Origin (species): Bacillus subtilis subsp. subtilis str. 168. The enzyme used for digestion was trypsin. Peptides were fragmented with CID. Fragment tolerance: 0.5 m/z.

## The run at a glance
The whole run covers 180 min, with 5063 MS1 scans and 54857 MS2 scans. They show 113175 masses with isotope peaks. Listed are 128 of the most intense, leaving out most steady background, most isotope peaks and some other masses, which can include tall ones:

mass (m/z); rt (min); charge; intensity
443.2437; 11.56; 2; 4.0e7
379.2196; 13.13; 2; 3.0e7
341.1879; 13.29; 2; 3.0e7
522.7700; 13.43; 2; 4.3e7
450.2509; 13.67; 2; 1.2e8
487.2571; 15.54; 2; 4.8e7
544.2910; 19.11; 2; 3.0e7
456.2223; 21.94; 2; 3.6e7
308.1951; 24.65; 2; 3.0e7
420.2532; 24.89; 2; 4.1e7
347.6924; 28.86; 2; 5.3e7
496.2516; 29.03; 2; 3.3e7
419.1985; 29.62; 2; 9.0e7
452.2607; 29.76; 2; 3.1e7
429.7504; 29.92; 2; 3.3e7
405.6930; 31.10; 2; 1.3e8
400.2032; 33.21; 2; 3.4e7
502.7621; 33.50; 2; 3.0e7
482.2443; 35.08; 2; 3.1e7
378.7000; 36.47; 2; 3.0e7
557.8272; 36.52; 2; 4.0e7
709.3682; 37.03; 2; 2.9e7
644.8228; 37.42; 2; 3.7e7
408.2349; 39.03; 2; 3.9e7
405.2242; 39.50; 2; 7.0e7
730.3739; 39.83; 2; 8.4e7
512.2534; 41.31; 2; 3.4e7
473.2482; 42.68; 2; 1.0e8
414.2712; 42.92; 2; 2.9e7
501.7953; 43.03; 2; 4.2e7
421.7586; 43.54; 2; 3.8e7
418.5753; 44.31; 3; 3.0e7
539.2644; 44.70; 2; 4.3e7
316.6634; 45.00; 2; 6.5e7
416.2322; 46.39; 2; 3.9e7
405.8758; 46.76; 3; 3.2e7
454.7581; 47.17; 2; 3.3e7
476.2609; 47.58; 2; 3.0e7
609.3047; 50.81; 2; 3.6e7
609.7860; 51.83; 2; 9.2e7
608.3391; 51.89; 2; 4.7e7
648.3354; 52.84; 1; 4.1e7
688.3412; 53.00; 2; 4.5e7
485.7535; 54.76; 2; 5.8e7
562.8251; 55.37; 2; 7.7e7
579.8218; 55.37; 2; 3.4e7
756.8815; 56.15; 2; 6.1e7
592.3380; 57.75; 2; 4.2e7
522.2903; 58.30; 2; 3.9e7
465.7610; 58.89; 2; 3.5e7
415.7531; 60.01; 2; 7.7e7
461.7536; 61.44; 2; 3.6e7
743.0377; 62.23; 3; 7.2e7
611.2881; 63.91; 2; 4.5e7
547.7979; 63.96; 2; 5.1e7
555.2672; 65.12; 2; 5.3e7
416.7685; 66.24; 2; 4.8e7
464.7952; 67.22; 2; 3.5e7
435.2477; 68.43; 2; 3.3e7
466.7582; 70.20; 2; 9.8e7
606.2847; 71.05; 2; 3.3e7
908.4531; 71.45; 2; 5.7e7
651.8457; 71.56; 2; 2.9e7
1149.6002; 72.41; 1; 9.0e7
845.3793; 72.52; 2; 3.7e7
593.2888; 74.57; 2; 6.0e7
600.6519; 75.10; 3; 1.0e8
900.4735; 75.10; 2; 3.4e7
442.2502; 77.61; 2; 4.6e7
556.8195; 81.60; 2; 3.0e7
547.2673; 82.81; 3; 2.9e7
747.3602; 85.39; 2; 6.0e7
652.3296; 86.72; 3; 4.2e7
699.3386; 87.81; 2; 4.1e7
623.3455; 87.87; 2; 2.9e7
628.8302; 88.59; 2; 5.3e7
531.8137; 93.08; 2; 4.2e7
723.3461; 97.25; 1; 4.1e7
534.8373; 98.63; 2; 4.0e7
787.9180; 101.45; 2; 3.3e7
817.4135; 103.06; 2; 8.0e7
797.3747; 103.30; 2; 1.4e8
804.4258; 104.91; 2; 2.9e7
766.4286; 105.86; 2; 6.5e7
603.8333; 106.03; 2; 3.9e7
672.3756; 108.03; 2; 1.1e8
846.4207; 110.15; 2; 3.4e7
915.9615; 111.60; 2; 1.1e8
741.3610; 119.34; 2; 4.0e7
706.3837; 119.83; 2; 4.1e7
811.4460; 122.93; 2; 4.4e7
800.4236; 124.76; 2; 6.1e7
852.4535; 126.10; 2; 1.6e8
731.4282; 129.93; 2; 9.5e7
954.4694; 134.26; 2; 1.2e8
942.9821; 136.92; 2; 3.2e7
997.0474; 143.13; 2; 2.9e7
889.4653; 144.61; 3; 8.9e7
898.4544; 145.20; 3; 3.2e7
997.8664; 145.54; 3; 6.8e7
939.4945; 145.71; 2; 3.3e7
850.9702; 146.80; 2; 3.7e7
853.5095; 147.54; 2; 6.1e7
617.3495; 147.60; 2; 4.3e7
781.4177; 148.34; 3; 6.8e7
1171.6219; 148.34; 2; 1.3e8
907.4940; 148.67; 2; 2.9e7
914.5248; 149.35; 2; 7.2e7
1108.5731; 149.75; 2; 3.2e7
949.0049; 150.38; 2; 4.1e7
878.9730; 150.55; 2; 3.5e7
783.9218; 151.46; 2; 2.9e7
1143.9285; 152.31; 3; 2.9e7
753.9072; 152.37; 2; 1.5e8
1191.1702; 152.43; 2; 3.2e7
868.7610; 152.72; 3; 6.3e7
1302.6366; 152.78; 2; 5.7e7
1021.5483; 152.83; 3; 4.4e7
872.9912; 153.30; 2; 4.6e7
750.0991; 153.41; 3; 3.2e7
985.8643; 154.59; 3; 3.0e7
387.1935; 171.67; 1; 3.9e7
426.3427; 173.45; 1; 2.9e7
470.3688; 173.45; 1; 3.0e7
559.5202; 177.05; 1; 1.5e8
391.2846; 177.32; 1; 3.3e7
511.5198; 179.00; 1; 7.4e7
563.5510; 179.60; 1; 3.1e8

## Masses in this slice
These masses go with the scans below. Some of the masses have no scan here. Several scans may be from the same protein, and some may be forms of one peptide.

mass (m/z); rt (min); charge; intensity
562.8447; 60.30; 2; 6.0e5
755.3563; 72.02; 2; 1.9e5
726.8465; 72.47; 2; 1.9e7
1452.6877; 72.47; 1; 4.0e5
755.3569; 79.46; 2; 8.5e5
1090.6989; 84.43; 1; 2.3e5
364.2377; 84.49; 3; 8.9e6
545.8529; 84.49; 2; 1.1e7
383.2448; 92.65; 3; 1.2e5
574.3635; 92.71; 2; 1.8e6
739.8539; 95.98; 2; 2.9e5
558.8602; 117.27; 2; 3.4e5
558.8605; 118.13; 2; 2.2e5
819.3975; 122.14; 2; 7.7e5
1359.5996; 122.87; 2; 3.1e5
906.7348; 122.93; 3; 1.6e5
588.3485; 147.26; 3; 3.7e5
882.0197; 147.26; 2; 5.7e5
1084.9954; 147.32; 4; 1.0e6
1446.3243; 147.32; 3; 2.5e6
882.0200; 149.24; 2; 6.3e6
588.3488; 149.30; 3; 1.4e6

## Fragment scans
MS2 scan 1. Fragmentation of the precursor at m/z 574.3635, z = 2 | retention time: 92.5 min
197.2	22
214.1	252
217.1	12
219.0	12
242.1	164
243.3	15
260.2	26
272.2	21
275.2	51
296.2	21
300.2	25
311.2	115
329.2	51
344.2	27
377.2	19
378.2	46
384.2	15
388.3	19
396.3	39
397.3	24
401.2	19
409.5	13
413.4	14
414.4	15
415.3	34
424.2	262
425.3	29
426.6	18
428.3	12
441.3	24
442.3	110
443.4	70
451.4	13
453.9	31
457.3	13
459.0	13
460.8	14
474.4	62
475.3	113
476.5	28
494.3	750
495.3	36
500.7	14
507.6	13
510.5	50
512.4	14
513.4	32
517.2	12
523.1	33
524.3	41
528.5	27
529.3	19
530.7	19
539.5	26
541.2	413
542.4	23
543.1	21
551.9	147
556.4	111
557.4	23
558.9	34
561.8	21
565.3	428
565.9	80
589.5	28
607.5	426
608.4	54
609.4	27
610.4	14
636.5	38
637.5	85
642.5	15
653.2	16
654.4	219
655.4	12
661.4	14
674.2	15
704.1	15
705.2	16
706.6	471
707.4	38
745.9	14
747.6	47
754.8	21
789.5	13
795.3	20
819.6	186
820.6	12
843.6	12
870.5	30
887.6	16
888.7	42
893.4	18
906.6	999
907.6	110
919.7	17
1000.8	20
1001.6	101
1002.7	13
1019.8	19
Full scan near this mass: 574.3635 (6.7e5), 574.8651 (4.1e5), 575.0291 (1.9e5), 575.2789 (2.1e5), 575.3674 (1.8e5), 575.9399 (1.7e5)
Suggested sequence: [Carbamidomethyl]-ALSLVLPHLK
Est. probability: 80%
Marked peaks:
| m/z | ion |
|---|---|
| 214.1 | a2 |
| 242.1 | b2 |
| 260.2 | y2 |
| 311.2 | b3-H2O |
| 329.2 | b3 |
| 397.3 | y3 |
| 424.2 | b4-H2O |
| 442.3 | b4 |
| 453.9 | y8^2 |
| 494.3 | y4 |
| 495.3 | y4 isotope |
| 513.4 | a5 |
| 541.2 | b5 |
| 542.4 | b5 isotope |
| 565.3 | p-H2O^2 |
| 607.5 | y5 |
| 608.4 | y5 isotope |
| 636.5 | b6-H2O |
| 637.5 | b6-NH3 |
| 654.4 | b6 |
| 655.4 | b6 isotope |
| 706.6 | y6 |
| 707.4 | y6 isotope |
| 819.6 | y7 |
| 820.6 | y7 isotope |
| 870.5 | b8-H2O |
| 906.6 | y8 |
| 907.6 | y8 isotope |
| 1001.6 | b9 |

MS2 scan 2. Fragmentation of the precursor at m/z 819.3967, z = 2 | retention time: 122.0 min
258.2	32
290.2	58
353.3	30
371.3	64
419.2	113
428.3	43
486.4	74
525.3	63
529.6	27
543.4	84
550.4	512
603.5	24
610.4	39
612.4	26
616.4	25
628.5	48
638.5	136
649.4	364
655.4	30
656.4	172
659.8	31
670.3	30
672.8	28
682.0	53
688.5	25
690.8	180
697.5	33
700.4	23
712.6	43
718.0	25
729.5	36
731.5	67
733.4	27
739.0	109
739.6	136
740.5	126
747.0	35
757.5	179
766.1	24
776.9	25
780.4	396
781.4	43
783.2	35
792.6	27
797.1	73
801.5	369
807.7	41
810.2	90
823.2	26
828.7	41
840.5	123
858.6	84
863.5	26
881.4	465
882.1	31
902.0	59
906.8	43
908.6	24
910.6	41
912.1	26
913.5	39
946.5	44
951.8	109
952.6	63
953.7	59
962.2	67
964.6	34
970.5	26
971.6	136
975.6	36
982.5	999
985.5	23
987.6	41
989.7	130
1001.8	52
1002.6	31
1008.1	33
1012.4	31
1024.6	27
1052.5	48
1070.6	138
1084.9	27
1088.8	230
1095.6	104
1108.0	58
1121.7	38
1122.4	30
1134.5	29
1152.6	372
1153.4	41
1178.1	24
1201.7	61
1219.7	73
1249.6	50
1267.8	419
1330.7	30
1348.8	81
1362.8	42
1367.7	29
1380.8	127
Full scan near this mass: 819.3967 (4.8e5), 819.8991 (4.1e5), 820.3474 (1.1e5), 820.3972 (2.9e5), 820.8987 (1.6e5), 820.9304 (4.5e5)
Suggested sequence: SAVIDGLTTMVMEDR
Est. probability: 99%
Marked peaks:
| m/z | ion |
|---|---|
| 258.2 | b3 |
| 290.2 | y2 |
| 353.3 | b4-H2O |
| 371.3 | b4 |
| 419.2 | y3 |
| 486.4 | b5 |
| 525.3 | b6-H2O |
| 543.4 | b6 |
| 550.4 | y4 |
| 638.5 | b7-H2O |
| 649.4 | y5 |
| 656.4 | b7 |
| 690.8 | y12^2 |
| 729.5 | a8 |
| 739.6 | b8-H2O |
| 757.5 | b8 |
| 780.4 | y6 |
| 781.4 | y6 isotope |
| 840.5 | b9-H2O |
| 858.6 | b9 |
| 863.5 | y7-H2O |
| 881.4 | y7 |
| 964.6 | y8-H2O |
| 971.6 | b10-H2O |
| 982.5 | y8 |
| 989.7 | b10 |
| 1070.6 | b11-H2O |
| 1088.8 | b11 |
| 1095.6 | y9 |
| 1134.5 | y10-H2O |
| 1152.6 | y10 |
| 1201.7 | b12-H2O |
| 1219.7 | b12 |
| 1249.6 | y11-H2O |
| 1267.8 | y11 |
| 1330.7 | b13-H2O |
| 1348.8 | b13 |
| 1362.8 | y12-H2O |
| 1380.8 | y12 |

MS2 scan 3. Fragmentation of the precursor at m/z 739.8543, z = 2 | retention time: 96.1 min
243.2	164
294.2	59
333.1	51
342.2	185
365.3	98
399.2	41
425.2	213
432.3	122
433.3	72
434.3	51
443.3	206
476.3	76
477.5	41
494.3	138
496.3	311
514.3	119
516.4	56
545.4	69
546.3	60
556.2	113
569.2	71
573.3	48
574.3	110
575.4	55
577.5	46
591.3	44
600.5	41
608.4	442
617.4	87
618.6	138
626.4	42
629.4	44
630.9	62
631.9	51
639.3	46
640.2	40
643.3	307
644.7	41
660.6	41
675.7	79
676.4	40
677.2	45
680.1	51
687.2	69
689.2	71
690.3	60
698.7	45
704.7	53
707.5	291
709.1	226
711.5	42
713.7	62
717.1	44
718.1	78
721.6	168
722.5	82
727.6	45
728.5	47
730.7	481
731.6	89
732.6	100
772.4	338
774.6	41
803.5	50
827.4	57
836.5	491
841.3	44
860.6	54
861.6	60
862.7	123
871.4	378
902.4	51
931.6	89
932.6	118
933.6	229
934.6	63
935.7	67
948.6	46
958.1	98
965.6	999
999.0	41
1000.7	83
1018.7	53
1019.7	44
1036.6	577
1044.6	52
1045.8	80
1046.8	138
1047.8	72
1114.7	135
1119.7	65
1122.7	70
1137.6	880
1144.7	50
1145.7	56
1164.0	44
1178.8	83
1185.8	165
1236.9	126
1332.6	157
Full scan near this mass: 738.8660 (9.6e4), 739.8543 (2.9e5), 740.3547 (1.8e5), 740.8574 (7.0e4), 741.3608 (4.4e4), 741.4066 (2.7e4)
Suggested sequence: [Delta:H(2)C(2)]-TDVTAEEVNEAFK
Est. probability: 90%
Marked peaks:
| m/z | ion |
|---|---|
| 243.2 | b2 |
| 294.2 | y2 |
| 342.2 | b3 |
| 365.3 | y3 |
| 425.2 | b4-H2O |
| 443.3 | b4 |
| 476.3 | y4-H2O |
| 494.3 | y4 |
| 496.3 | b5-H2O |
| 514.3 | b5 |
| 591.3 | y5-NH3 |
| 608.4 | y5 |
| 643.3 | b6 |
| 676.4 | y12^2 |
| 707.5 | y6 |
| 730.7 | p-H2O^2 |
| 772.4 | b7 |
| 836.5 | y7 |
| 871.4 | b8 |
| 965.6 | y8 |
| 1036.6 | y9 |
| 1114.7 | b10 |
| 1119.7 | y10-H2O |
| 1137.6 | y10 |
| 1236.9 | y11 |
| 1332.6 | b12 |

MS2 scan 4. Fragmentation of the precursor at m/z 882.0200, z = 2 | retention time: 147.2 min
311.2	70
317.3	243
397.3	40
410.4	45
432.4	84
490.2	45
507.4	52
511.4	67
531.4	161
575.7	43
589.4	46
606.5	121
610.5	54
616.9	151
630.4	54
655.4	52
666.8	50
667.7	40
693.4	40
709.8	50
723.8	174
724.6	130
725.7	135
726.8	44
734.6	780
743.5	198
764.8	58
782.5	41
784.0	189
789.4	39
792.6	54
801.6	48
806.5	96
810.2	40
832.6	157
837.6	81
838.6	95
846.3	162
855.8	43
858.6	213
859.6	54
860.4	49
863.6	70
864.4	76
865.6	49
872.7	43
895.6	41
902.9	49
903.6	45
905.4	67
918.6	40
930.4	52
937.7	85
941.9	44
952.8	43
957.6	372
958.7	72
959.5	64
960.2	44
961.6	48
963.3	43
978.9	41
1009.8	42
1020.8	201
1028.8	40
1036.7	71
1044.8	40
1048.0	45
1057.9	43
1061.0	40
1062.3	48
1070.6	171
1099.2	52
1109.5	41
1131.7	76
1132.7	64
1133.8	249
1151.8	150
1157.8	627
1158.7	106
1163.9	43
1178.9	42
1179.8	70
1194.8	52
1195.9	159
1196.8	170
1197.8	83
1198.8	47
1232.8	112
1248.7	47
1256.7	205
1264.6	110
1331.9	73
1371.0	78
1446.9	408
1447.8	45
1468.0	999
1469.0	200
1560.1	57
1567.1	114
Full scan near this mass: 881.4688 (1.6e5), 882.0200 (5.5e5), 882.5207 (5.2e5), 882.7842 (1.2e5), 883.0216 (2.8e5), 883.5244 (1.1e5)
Suggested sequence: no peptide assigned

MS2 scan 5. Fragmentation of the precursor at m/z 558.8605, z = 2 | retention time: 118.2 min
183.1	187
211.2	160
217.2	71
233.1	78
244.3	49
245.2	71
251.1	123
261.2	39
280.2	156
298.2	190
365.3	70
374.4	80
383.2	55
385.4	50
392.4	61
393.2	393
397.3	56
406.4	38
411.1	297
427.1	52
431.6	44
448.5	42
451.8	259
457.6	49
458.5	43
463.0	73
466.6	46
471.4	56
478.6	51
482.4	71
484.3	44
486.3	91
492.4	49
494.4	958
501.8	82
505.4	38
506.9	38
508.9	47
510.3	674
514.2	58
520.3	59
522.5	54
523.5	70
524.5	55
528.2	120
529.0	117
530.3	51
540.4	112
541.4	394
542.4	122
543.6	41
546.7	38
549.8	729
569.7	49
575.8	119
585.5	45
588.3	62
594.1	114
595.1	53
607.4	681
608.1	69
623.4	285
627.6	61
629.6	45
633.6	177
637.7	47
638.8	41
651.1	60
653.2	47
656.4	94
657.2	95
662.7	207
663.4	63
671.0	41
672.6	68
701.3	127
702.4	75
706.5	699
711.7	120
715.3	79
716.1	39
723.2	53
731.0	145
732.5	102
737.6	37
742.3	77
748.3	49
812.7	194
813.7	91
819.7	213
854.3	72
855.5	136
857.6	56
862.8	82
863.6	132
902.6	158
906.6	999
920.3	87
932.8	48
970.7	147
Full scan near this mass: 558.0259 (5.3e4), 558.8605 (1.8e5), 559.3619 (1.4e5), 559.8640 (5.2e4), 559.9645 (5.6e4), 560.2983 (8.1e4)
Suggested sequence: [Delta:H(2)C(2)]-ALSLVLPHLK
Est. probability: 60%
Marked peaks:
| m/z | ion |
|---|---|
| 183.1 | a2 |
| 211.2 | b2 |
| 280.2 | b3-H2O |
| 298.2 | b3 |
| 383.2 | a4 |
| 393.2 | b4-H2O |
| 397.3 | y3 |
| 411.1 | b4 |
| 492.4 | b5-H2O |
| 494.4 | y4 |
| 510.3 | b5 |
| 549.8 | p-H2O^2 |
| 607.4 | y5 |
| 623.4 | b6 |
| 706.5 | y6 |
| 819.7 | y7 |
| 857.6 | b8 |
| 906.6 | y8 |
| 970.7 | b9 |

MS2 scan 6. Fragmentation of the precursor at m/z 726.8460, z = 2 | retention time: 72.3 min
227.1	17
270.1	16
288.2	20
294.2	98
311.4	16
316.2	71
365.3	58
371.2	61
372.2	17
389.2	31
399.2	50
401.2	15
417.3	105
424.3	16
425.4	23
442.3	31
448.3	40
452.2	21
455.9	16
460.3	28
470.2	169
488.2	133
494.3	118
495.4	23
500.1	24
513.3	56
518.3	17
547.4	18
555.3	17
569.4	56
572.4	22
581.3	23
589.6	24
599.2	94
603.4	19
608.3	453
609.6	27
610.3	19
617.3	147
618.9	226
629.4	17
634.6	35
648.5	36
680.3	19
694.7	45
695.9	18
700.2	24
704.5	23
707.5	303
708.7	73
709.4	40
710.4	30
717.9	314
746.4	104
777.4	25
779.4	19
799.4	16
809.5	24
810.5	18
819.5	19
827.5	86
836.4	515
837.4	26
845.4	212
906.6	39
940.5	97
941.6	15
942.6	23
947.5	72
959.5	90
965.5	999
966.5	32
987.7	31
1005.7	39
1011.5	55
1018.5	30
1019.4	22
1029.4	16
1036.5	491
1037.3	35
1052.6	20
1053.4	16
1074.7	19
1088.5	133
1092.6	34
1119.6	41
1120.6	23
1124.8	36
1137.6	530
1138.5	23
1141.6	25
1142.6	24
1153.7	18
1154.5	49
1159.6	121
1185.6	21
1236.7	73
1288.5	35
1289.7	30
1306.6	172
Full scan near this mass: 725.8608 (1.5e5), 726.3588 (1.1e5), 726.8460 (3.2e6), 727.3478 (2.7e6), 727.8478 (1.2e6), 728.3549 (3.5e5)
Relative to scan 3, this peptide measures about 26.02 Da lighter. Recurring here: that scan's y4, y5, y6, y7, y8, y9, y10 and y11. Moved by the same mass: that scan's b3 to 316.2, b4 to 417.3, b5 to 488.2, b6 to 617.3, b7 to 746.4.
Suggested sequence: TDVTAEEVNEAFK
Est. probability: 99%
Marked peaks:
| m/z | ion |
|---|---|
| 288.2 | a3 |
| 294.2 | y2 |
| 316.2 | b3 |
| 365.3 | y3 |
| 389.2 | a4 |
| 399.2 | b4-H2O |
| 417.3 | b4 |
| 460.3 | a5 |
| 470.2 | b5-H2O |
| 488.2 | b5 |
| 494.3 | y4 |
| 495.4 | y4 isotope |
| 569.4 | y10^2 |
| 599.2 | b6-H2O |
| 608.3 | y5 |
| 617.3 | b6 |
| 618.9 | y11^2 |
| 707.5 | y6 |
| 708.7 | y6 isotope |
| 717.9 | p-H2O^2 |
| 746.4 | b7 |
| 827.5 | b8-H2O |
| 836.4 | y7 |
| 837.4 | y7 isotope |
| 845.4 | b8 |
| 947.5 | y8-H2O |
| 959.5 | b9 |
| 965.5 | y8 |
| 966.5 | y8 isotope |
| 1018.5 | y9-H2O |
| 1019.4 | y9-H2O isotope |
| 1036.5 | y9 |
| 1037.3 | y9 isotope |
| 1088.5 | b10 |
| 1119.6 | y10-H2O |
| 1137.6 | y10 |
| 1138.5 | y10 isotope |
| 1141.6 | b11-H2O |
| 1159.6 | b11 |
| 1236.7 | y11 |
| 1288.5 | b12-H2O |
| 1306.6 | b12 |

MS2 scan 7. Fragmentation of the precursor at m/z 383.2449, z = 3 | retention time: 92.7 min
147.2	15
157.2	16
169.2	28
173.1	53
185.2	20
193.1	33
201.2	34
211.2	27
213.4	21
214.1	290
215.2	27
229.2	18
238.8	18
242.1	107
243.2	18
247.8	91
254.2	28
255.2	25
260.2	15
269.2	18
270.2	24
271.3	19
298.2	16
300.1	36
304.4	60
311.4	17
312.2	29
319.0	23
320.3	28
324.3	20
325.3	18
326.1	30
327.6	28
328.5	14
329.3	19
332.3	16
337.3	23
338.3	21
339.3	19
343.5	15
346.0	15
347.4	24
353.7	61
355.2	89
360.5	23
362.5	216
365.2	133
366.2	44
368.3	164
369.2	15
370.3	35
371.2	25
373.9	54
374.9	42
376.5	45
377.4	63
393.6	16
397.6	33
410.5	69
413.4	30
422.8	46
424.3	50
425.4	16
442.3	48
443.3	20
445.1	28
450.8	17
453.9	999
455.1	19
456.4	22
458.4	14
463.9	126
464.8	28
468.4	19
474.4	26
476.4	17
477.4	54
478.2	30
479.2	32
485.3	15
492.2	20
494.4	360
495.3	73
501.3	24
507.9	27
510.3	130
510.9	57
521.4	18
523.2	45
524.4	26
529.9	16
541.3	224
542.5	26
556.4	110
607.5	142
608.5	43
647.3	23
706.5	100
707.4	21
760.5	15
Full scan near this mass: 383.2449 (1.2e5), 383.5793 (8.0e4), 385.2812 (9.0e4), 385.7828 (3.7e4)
Suggested sequence: [Carbamidomethyl]-ALSLVLPHLK
Est. probability: 85%
Marked peaks:
| m/z | ion |
|---|---|
| 214.1 | a2 |
| 242.1 | b2 |
| 247.8 | y4^2 |
| 424.3 | b4-H2O |
| 425.4 | b4-H2O isotope |
| 442.3 | b4 |
| 453.9 | y8^2 |
| 494.4 | y4 |
| 495.3 | y4 isotope |
| 510.3 | y9^2 |
| 541.3 | b5 |
| 542.5 | b5 isotope |
| 607.5 | y5 |
| 608.5 | y5 isotope |
| 706.5 | y6 |
| 707.4 | y6 isotope |

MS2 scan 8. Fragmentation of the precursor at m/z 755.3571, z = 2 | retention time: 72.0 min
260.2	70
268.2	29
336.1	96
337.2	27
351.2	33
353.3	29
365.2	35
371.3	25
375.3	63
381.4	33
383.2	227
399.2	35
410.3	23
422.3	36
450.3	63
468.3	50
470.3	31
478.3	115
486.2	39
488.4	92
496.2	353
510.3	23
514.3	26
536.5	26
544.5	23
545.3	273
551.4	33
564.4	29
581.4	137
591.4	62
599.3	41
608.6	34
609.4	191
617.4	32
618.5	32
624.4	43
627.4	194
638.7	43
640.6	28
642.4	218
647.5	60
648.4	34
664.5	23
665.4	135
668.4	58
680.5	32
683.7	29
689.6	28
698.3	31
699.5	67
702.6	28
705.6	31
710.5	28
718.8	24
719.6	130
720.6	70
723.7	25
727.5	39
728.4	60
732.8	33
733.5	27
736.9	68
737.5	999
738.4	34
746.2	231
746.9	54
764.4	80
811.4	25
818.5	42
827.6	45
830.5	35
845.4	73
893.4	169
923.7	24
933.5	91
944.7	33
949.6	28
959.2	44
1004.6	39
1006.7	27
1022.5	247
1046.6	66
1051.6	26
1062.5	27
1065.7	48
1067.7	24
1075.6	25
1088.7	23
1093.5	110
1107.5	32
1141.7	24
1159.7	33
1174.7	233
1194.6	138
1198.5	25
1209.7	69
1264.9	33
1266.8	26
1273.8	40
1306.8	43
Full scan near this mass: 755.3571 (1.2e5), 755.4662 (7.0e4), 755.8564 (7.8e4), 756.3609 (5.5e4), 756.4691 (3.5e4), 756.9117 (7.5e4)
Suggested sequence: unassigned

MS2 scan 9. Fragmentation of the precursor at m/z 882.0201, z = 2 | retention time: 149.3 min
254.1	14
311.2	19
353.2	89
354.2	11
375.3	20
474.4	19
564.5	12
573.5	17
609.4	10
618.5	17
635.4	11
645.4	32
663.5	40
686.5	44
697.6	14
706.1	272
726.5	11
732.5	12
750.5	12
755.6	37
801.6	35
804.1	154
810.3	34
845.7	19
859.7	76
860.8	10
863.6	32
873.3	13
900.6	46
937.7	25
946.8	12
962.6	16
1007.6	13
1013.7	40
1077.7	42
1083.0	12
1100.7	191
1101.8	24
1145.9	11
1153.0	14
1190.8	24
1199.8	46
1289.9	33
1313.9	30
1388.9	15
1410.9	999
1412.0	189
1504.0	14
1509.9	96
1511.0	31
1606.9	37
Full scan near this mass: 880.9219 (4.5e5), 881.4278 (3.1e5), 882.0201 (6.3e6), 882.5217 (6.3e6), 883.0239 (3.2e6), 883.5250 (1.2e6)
Suggested sequence: [Carbamidomethyl]-VPVPNVSLVDLVVDLK
Est. probability: 85%
Marked peaks:
| m/z | ion |
|---|---|
| 353.2 | b3 |
| 354.2 | b3 isotope |
| 375.3 | y3 |
| 474.4 | y4 |
| 573.5 | y5 |
| 645.4 | b6-H2O |
| 663.5 | b6 |
| 686.5 | y6 |
| 706.1 | y13^2 |
| 732.5 | b7-H2O |
| 750.5 | b7 |
| 755.6 | y14^2 |
| 801.6 | y7 |
| 804.1 | y15^2 |
| 863.6 | b8 |
| 900.6 | y8 |
| 962.6 | b9 |
| 1013.7 | y9 |
| 1077.7 | b10 |
| 1100.7 | y10 |
| 1101.8 | y10 isotope |
| 1190.8 | b11 |
| 1199.8 | y11 |
| 1289.9 | b12 |
| 1313.9 | y12 |
| 1388.9 | b13 |
| 1410.9 | y13 |
| 1412.0 | y13 isotope |
| 1509.9 | y14 |
| 1511.0 | y14 isotope |
| 1606.9 | y15 |

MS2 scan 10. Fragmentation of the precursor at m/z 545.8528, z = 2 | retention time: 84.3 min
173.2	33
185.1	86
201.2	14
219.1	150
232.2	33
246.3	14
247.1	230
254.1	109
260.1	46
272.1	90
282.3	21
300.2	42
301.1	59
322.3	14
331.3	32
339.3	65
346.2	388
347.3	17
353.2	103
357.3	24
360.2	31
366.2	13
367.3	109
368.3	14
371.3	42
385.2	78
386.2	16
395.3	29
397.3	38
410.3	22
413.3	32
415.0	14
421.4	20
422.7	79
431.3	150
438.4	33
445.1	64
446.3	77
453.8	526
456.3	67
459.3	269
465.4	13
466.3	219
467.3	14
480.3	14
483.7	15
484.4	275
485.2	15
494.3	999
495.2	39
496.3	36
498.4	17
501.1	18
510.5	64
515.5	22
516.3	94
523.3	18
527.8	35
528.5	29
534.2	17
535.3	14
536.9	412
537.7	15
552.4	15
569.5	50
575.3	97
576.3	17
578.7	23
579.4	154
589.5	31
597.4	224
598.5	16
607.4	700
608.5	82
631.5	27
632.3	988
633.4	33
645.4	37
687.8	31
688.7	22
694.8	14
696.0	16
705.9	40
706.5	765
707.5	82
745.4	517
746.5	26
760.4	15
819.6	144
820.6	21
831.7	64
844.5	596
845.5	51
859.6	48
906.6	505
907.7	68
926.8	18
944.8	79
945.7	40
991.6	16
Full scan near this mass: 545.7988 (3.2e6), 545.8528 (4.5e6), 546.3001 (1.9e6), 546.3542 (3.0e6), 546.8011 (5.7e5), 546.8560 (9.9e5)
Relative to scan 7, the neutral mass is about 57.02 Da lighter. Recurring here: that scan's y4, y5, y6 and y8^2. Moved by the same mass: that scan's b2 to 185.1, b4 to 385.2, b5 to 484.4.
Suggested sequence: ALSLVLPHLK
Est. probability: 99%
Marked peaks:
| m/z | ion |
|---|---|
| 185.1 | b2 |
| 254.1 | b3-H2O |
| 260.1 | y2 |
| 272.1 | b3 |
| 357.3 | a4 |
| 367.3 | b4-H2O |
| 368.3 | b4-H2O isotope |
| 385.2 | b4 |
| 386.2 | b4 isotope |
| 397.3 | y3 |
| 410.3 | y7^2 |
| 453.8 | y8^2 |
| 466.3 | b5-H2O |
| 467.3 | b5-H2O isotope |
| 484.4 | b5 |
| 485.2 | b5 isotope |
| 494.3 | y4 |
| 495.2 | y4 isotope |
| 536.9 | p-H2O^2 |
| 579.4 | b6-H2O |
| 597.4 | b6 |
| 598.5 | b6 isotope |
| 607.4 | y5 |
| 608.5 | y5 isotope |
| 706.5 | y6 |
| 707.5 | y6 isotope |
| 819.6 | y7 |
| 820.6 | y7 isotope |
| 906.6 | y8 |
| 907.7 | y8 isotope |
| 944.8 | b9 |
| 945.7 | b9 isotope |

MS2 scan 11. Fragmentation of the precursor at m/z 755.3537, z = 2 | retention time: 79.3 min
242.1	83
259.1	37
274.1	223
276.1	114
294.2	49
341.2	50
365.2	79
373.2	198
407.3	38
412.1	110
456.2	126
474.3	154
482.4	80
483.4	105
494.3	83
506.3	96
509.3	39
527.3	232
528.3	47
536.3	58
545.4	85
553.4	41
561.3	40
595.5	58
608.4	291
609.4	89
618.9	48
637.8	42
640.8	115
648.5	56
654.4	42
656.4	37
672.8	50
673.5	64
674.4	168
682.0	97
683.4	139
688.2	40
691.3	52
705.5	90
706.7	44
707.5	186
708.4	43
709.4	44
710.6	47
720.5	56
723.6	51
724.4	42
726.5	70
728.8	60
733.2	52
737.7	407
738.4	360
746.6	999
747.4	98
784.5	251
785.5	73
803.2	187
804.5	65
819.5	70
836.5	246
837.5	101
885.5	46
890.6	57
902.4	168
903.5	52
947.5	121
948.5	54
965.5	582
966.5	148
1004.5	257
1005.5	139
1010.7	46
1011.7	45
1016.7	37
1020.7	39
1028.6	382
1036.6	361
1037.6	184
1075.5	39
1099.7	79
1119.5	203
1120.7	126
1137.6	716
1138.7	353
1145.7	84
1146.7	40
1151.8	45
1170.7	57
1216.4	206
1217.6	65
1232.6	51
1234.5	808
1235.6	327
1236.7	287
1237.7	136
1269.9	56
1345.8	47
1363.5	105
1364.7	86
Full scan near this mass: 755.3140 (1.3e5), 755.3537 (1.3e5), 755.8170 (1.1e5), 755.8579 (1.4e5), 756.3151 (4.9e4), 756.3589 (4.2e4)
Against scan 6, the neutral mass is about 57.02 Da heavier. Shared peaks include that scan's y5, y6, y7, y8, y9, y10, y11 and y11^2. Moved by the same mass: scan 6's b3 to 373.2, b4 to 474.3, b5 to 545.4, b6 to 674.4, b8 to 902.4.
Suggested sequence: [Carbamidomethyl]-TDVTAEEVNEAFK
Est. probability: 70%
Marked peaks:
| m/z | ion |
|---|---|
| 274.1 | b2 |
| 294.2 | y2 |
| 365.2 | y3 |
| 373.2 | b3 |
| 456.2 | b4-H2O |
| 474.3 | b4 |
| 483.4 | y8^2 |
| 494.3 | y4 |
| 527.3 | b5-H2O |
| 545.4 | b5 |
| 608.4 | y5 |
| 609.4 | y5 isotope |
| 618.9 | y11^2 |
| 656.4 | b6-H2O |
| 674.4 | b6 |
| 707.5 | y6 |
| 708.4 | y6 isotope |
| 746.6 | p-H2O^2 |
| 819.5 | y7-NH3 |
| 836.5 | y7 |
| 837.5 | y7 isotope |
| 902.4 | b8 |
| 903.5 | b8 isotope |
| 947.5 | y8-H2O |
| 965.5 | y8 |
| 966.5 | y8 isotope |
| 1016.7 | b9 |
| 1036.6 | y9 |
| 1037.6 | y9 isotope |
| 1137.6 | y10 |
| 1138.7 | y10 isotope |
| 1145.7 | b10 |
| 1146.7 | b10 isotope |
| 1236.7 | y11 |
| 1237.7 | y11 isotope |
| 1345.8 | b12-H2O |
| 1363.5 | b12 |
| 1364.7 | b12 isotope |

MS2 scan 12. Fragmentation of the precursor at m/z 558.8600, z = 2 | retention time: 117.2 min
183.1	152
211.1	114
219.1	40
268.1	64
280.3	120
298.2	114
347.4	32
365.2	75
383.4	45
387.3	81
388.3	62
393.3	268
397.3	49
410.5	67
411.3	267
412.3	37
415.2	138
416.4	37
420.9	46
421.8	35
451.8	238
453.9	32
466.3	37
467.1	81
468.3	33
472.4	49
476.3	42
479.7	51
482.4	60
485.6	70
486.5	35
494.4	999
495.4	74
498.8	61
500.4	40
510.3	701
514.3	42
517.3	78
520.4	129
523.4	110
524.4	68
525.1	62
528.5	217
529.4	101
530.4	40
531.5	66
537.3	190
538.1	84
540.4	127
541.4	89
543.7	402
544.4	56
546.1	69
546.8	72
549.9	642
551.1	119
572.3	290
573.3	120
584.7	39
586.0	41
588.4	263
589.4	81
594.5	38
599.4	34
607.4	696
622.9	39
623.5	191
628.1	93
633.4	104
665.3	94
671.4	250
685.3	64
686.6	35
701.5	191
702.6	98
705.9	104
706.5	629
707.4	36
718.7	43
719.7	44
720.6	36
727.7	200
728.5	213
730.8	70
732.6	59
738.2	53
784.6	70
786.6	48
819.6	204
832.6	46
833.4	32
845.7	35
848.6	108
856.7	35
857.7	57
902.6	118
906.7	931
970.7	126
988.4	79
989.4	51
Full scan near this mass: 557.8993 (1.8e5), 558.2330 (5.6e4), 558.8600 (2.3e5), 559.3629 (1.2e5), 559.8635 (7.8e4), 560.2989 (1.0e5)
Against scan 10, the neutral mass is about 26.01 Da heavier. Recurring here: that scan's y3, y4, y5, y6, y7 and y8. Shifted by that mass: that scan's b2 to 211.1, b3 to 298.2, b4 to 411.3, b6 to 623.5, b9 to 970.7.
Suggested sequence: [Delta:H(2)C(2)]-ALSLVLPHLK
Est. probability: 70%
Marked peaks:
| m/z | ion |
|---|---|
| 183.1 | a2 |
| 211.1 | b2 |
| 280.3 | b3-H2O |
| 298.2 | b3 |
| 383.4 | a4 |
| 393.3 | b4-H2O |
| 397.3 | y3 |
| 411.3 | b4 |
| 412.3 | b4 isotope |
| 476.3 | y4-H2O |
| 482.4 | a5 |
| 494.4 | y4 |
| 495.4 | y4 isotope |
| 510.3 | b5 or y9^2 |
| 549.9 | p-H2O^2 |
| 607.4 | y5 |
| 623.5 | b6 |
| 706.5 | y6 |
| 707.4 | y6 isotope |
| 819.6 | y7 |
| 857.7 | b8 |
| 906.7 | y8 |
| 970.7 | b9 |

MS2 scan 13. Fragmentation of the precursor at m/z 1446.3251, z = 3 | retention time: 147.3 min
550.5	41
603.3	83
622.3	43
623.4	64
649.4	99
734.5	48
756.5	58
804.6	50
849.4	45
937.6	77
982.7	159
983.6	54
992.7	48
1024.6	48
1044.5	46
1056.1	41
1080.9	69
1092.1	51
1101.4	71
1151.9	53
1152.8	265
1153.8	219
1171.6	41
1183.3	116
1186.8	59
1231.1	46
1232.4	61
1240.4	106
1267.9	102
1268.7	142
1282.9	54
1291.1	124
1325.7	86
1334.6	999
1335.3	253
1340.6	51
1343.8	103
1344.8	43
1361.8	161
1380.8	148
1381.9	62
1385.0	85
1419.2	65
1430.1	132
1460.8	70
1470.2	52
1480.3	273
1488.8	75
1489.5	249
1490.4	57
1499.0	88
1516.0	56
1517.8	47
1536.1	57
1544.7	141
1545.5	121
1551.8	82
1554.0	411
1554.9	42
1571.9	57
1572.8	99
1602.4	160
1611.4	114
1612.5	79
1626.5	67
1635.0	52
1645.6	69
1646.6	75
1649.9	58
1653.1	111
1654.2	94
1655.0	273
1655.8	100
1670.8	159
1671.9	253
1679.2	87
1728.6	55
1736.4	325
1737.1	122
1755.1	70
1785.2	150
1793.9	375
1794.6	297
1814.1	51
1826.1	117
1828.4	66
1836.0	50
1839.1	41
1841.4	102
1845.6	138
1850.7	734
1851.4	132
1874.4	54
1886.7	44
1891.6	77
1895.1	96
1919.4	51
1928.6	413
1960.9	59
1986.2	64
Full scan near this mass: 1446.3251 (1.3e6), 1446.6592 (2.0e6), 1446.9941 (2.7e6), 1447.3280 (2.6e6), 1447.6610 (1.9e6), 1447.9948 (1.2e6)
Compared with scan 2, this peptide measures about 2699.17 Da heavier. Recurring here: that scan's y4, y5, y8, y10, y11 and y12.
Suggested sequence: TSMYGVLDYSDEPLVSTDYNTNPHSAVIDGLTTMVMEDR
Est. probability: 90%
Marked peaks:
| m/z | ion |
|---|---|
| 550.5 | y4 |
| 649.4 | y5 |
| 982.7 | y8 |
| 983.6 | y8 isotope |
| 1101.4 | y20^2 |
| 1152.8 | y10 |
| 1153.8 | y10 isotope |
| 1240.4 | y22^2 |
| 1267.9 | y11 |
| 1291.1 | y23^2 |
| 1334.6 | y24^2 |
| 1343.8 | b12-H2O |
| 1344.8 | b12-H2O isotope |
| 1361.8 | b12 |
| 1380.8 | y12 |
| 1381.9 | y12 isotope |
| 1536.1 | b28^2 |
| 1544.7 | y28-H2O^2 |
| 1571.9 | b14 |
| 1670.8 | b15 |
| 1986.2 | y18 |

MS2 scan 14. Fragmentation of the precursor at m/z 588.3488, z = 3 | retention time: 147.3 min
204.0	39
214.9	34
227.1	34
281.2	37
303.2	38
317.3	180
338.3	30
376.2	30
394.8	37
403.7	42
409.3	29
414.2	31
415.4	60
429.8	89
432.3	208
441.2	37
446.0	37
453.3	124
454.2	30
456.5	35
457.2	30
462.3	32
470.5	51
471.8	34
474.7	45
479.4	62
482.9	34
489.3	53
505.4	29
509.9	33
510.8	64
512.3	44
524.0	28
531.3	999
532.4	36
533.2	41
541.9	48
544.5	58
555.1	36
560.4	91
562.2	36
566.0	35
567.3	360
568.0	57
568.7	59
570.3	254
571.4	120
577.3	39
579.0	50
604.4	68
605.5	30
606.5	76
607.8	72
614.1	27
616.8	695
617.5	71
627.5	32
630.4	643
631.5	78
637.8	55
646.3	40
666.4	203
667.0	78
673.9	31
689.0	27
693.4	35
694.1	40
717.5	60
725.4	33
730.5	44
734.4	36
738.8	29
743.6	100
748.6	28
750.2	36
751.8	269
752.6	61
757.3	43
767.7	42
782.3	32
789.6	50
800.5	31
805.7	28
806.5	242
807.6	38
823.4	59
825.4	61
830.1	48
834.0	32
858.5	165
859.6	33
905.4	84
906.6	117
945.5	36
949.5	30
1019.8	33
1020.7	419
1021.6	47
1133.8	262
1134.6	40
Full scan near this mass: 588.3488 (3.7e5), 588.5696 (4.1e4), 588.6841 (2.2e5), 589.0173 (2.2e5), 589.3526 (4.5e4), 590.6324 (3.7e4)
Suggested sequence: no peptide assigned

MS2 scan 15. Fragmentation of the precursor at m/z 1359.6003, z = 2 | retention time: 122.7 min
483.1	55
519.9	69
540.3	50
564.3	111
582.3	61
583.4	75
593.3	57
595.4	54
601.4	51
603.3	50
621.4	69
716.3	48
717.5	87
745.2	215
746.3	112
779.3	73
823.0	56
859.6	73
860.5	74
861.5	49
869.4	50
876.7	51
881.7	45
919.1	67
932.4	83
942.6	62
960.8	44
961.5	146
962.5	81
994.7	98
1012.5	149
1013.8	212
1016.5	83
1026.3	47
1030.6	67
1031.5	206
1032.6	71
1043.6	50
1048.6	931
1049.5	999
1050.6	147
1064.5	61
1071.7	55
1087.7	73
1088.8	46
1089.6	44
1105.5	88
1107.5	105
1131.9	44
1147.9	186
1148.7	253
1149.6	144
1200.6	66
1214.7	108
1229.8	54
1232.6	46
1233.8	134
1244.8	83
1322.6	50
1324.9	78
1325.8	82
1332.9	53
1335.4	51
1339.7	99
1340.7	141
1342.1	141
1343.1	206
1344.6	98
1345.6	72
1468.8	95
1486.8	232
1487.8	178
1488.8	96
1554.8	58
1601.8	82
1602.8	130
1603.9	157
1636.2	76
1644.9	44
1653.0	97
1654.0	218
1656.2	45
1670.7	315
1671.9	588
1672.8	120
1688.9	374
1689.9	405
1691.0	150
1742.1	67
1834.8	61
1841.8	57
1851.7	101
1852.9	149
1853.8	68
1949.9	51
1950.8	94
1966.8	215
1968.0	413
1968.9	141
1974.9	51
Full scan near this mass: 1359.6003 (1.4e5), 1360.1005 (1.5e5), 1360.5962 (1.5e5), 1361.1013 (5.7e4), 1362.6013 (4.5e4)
Suggested sequence: TSMYGVLDYSDEPLVSTDYNTNPH
Est. probability: 99%
Marked peaks:
| m/z | ion |
|---|---|
| 483.1 | b4 |
| 540.3 | b5 |
| 564.3 | y5-H2O |
| 582.3 | y5 |
| 621.4 | b6-H2O |
| 860.5 | y7 |
| 861.5 | y7 isotope |
| 961.5 | y8 |
| 962.5 | y8 isotope |
| 1012.5 | b9-H2O |
| 1031.5 | y9-NH3 or y18-H2O^2 |
| 1048.6 | y9 |
| 1214.7 | b11-H2O |
| 1232.6 | b11 |
| 1339.7 | y12-H2O |
| 1340.7 | y12-NH3 |
| 1468.8 | y13-H2O |
| 1486.8 | y13 |
| 1487.8 | y13 isotope |
| 1601.8 | y14 |
| 1653.0 | b15-H2O |
| 1670.7 | b15 |
| 1688.9 | y15 |
| 1689.9 | y15 isotope |
| 1834.8 | y16-NH3 |
| 1851.7 | y16 |
| 1949.9 | y17-NH3 |
| 1966.8 | y17 |

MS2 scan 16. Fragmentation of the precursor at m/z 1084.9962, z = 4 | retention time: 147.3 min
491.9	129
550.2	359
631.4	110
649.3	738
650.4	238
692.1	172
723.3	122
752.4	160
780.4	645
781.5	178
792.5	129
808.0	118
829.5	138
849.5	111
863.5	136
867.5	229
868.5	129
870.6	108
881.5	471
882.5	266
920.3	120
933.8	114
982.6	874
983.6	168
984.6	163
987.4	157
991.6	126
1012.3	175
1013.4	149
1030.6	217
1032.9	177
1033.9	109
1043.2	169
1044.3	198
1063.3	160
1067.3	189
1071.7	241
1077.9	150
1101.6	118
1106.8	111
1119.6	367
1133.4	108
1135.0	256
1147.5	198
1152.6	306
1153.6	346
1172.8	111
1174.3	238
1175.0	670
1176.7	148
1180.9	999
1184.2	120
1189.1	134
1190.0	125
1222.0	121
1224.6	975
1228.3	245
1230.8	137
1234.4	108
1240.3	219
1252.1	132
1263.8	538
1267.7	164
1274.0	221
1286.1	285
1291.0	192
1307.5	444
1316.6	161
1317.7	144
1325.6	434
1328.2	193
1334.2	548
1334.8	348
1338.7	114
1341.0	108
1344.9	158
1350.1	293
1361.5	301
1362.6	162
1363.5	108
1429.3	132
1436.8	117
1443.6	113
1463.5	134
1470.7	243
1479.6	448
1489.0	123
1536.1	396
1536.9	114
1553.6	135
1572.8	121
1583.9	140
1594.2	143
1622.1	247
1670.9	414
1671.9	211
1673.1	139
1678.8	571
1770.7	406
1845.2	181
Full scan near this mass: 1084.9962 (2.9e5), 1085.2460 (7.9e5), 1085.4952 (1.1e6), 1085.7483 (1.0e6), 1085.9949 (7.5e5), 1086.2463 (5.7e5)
The same neutral mass as scan 13, in a different charge state and at about the same time. Recurring here: that scan's y4, y5, y8, y10, y11, y22^2, y23^2 and y24^2.
Suggested sequence: TSMYGVLDYSDEPLVSTDYNTNPHSAVIDGLTTMVMEDR
Est. probability: 90%
Marked peaks:
| m/z | ion |
|---|---|
| 491.9 | y8^2 |
| 550.2 | y4 |
| 631.4 | y5-H2O |
| 649.3 | y5 |
| 650.4 | y5 isotope |
| 752.4 | b7 |
| 780.4 | y6 |
| 781.5 | y6 isotope |
| 863.5 | y7-H2O |
| 867.5 | b8 |
| 868.5 | b8 isotope |
| 881.5 | y7 |
| 882.5 | y7 isotope |
| 982.6 | y8 |
| 983.6 | y8 isotope |
| 1030.6 | b9 |
| 1044.3 | y19^2 |
| 1152.6 | y10 |
| 1176.7 | b21^2 |
| 1224.6 | b22-H2O^2 |
| 1240.3 | y22^2 |
| 1267.7 | y11 |
| 1291.0 | y23^2 |
| 1334.2 | y24^2 |
| 1361.5 | b12 |
| 1362.6 | b12 isotope |
| 1479.6 | y13 or b27^2 |
| 1489.0 | y27^2 |
| 1536.1 | b28^2 |
| 1553.6 | y28^2 |
| 1622.1 | b30^2 |
| 1670.9 | b15 |
| 1671.9 | b15 isotope |
| 1845.2 | b34^2 |

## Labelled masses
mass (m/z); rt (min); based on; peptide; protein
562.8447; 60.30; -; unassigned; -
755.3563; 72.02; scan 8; unassigned; -
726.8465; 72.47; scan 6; TDVTAEEVNEAFK; gapB
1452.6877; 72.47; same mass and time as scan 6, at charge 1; TDVTAEEVNEAFK; gapB
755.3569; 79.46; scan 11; [Carbamidomethyl]-TDVTAEEVNEAFK (uncertain); gapB, if the peptide is right
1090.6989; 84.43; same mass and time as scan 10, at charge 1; ALSLVLPHLK; gapB
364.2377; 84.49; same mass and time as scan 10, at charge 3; ALSLVLPHLK; gapB
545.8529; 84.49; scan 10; ALSLVLPHLK; gapB
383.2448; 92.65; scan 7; [Carbamidomethyl]-ALSLVLPHLK; gapB
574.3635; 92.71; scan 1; [Carbamidomethyl]-ALSLVLPHLK (uncertain); gapB, if the peptide is right
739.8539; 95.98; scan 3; [Delta:H(2)C(2)]-TDVTAEEVNEAFK; gapB
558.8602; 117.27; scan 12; [Delta:H(2)C(2)]-ALSLVLPHLK (uncertain); gapB, if the peptide is right
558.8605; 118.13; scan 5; [Delta:H(2)C(2)]-ALSLVLPHLK (uncertain); gapB, if the peptide is right
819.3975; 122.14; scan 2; SAVIDGLTTMVMEDR; gapB
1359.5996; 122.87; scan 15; TSMYGVLDYSDEPLVSTDYNTNPH; gapB
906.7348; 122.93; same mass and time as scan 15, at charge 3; TSMYGVLDYSDEPLVSTDYNTNPH; gapB
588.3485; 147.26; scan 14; unassigned; -
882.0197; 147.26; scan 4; unassigned; -
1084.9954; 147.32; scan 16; TSMYGVLDYSDEPLVSTDYNTNPHSAVIDGLTTMVMEDR; gapB
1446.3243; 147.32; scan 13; TSMYGVLDYSDEPLVSTDYNTNPHSAVIDGLTTMVMEDR; gapB
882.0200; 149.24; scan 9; [Carbamidomethyl]-VPVPNVSLVDLVVDLK; gapB
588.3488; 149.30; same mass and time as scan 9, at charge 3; [Carbamidomethyl]-VPVPNVSLVDLVVDLK; gapB

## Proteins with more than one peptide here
- Scans 2, 3, 6, 7, 9, 10, 13, 15 and 16: 6 peptides of Glyceraldehyde-3-phosphate dehydrogenase 2 (gapB, O34425). These scans cover residues 215-224, 234-262 and 267-305 of its 340 residues. Scans 1, 5, 11 and 12 may belong here too.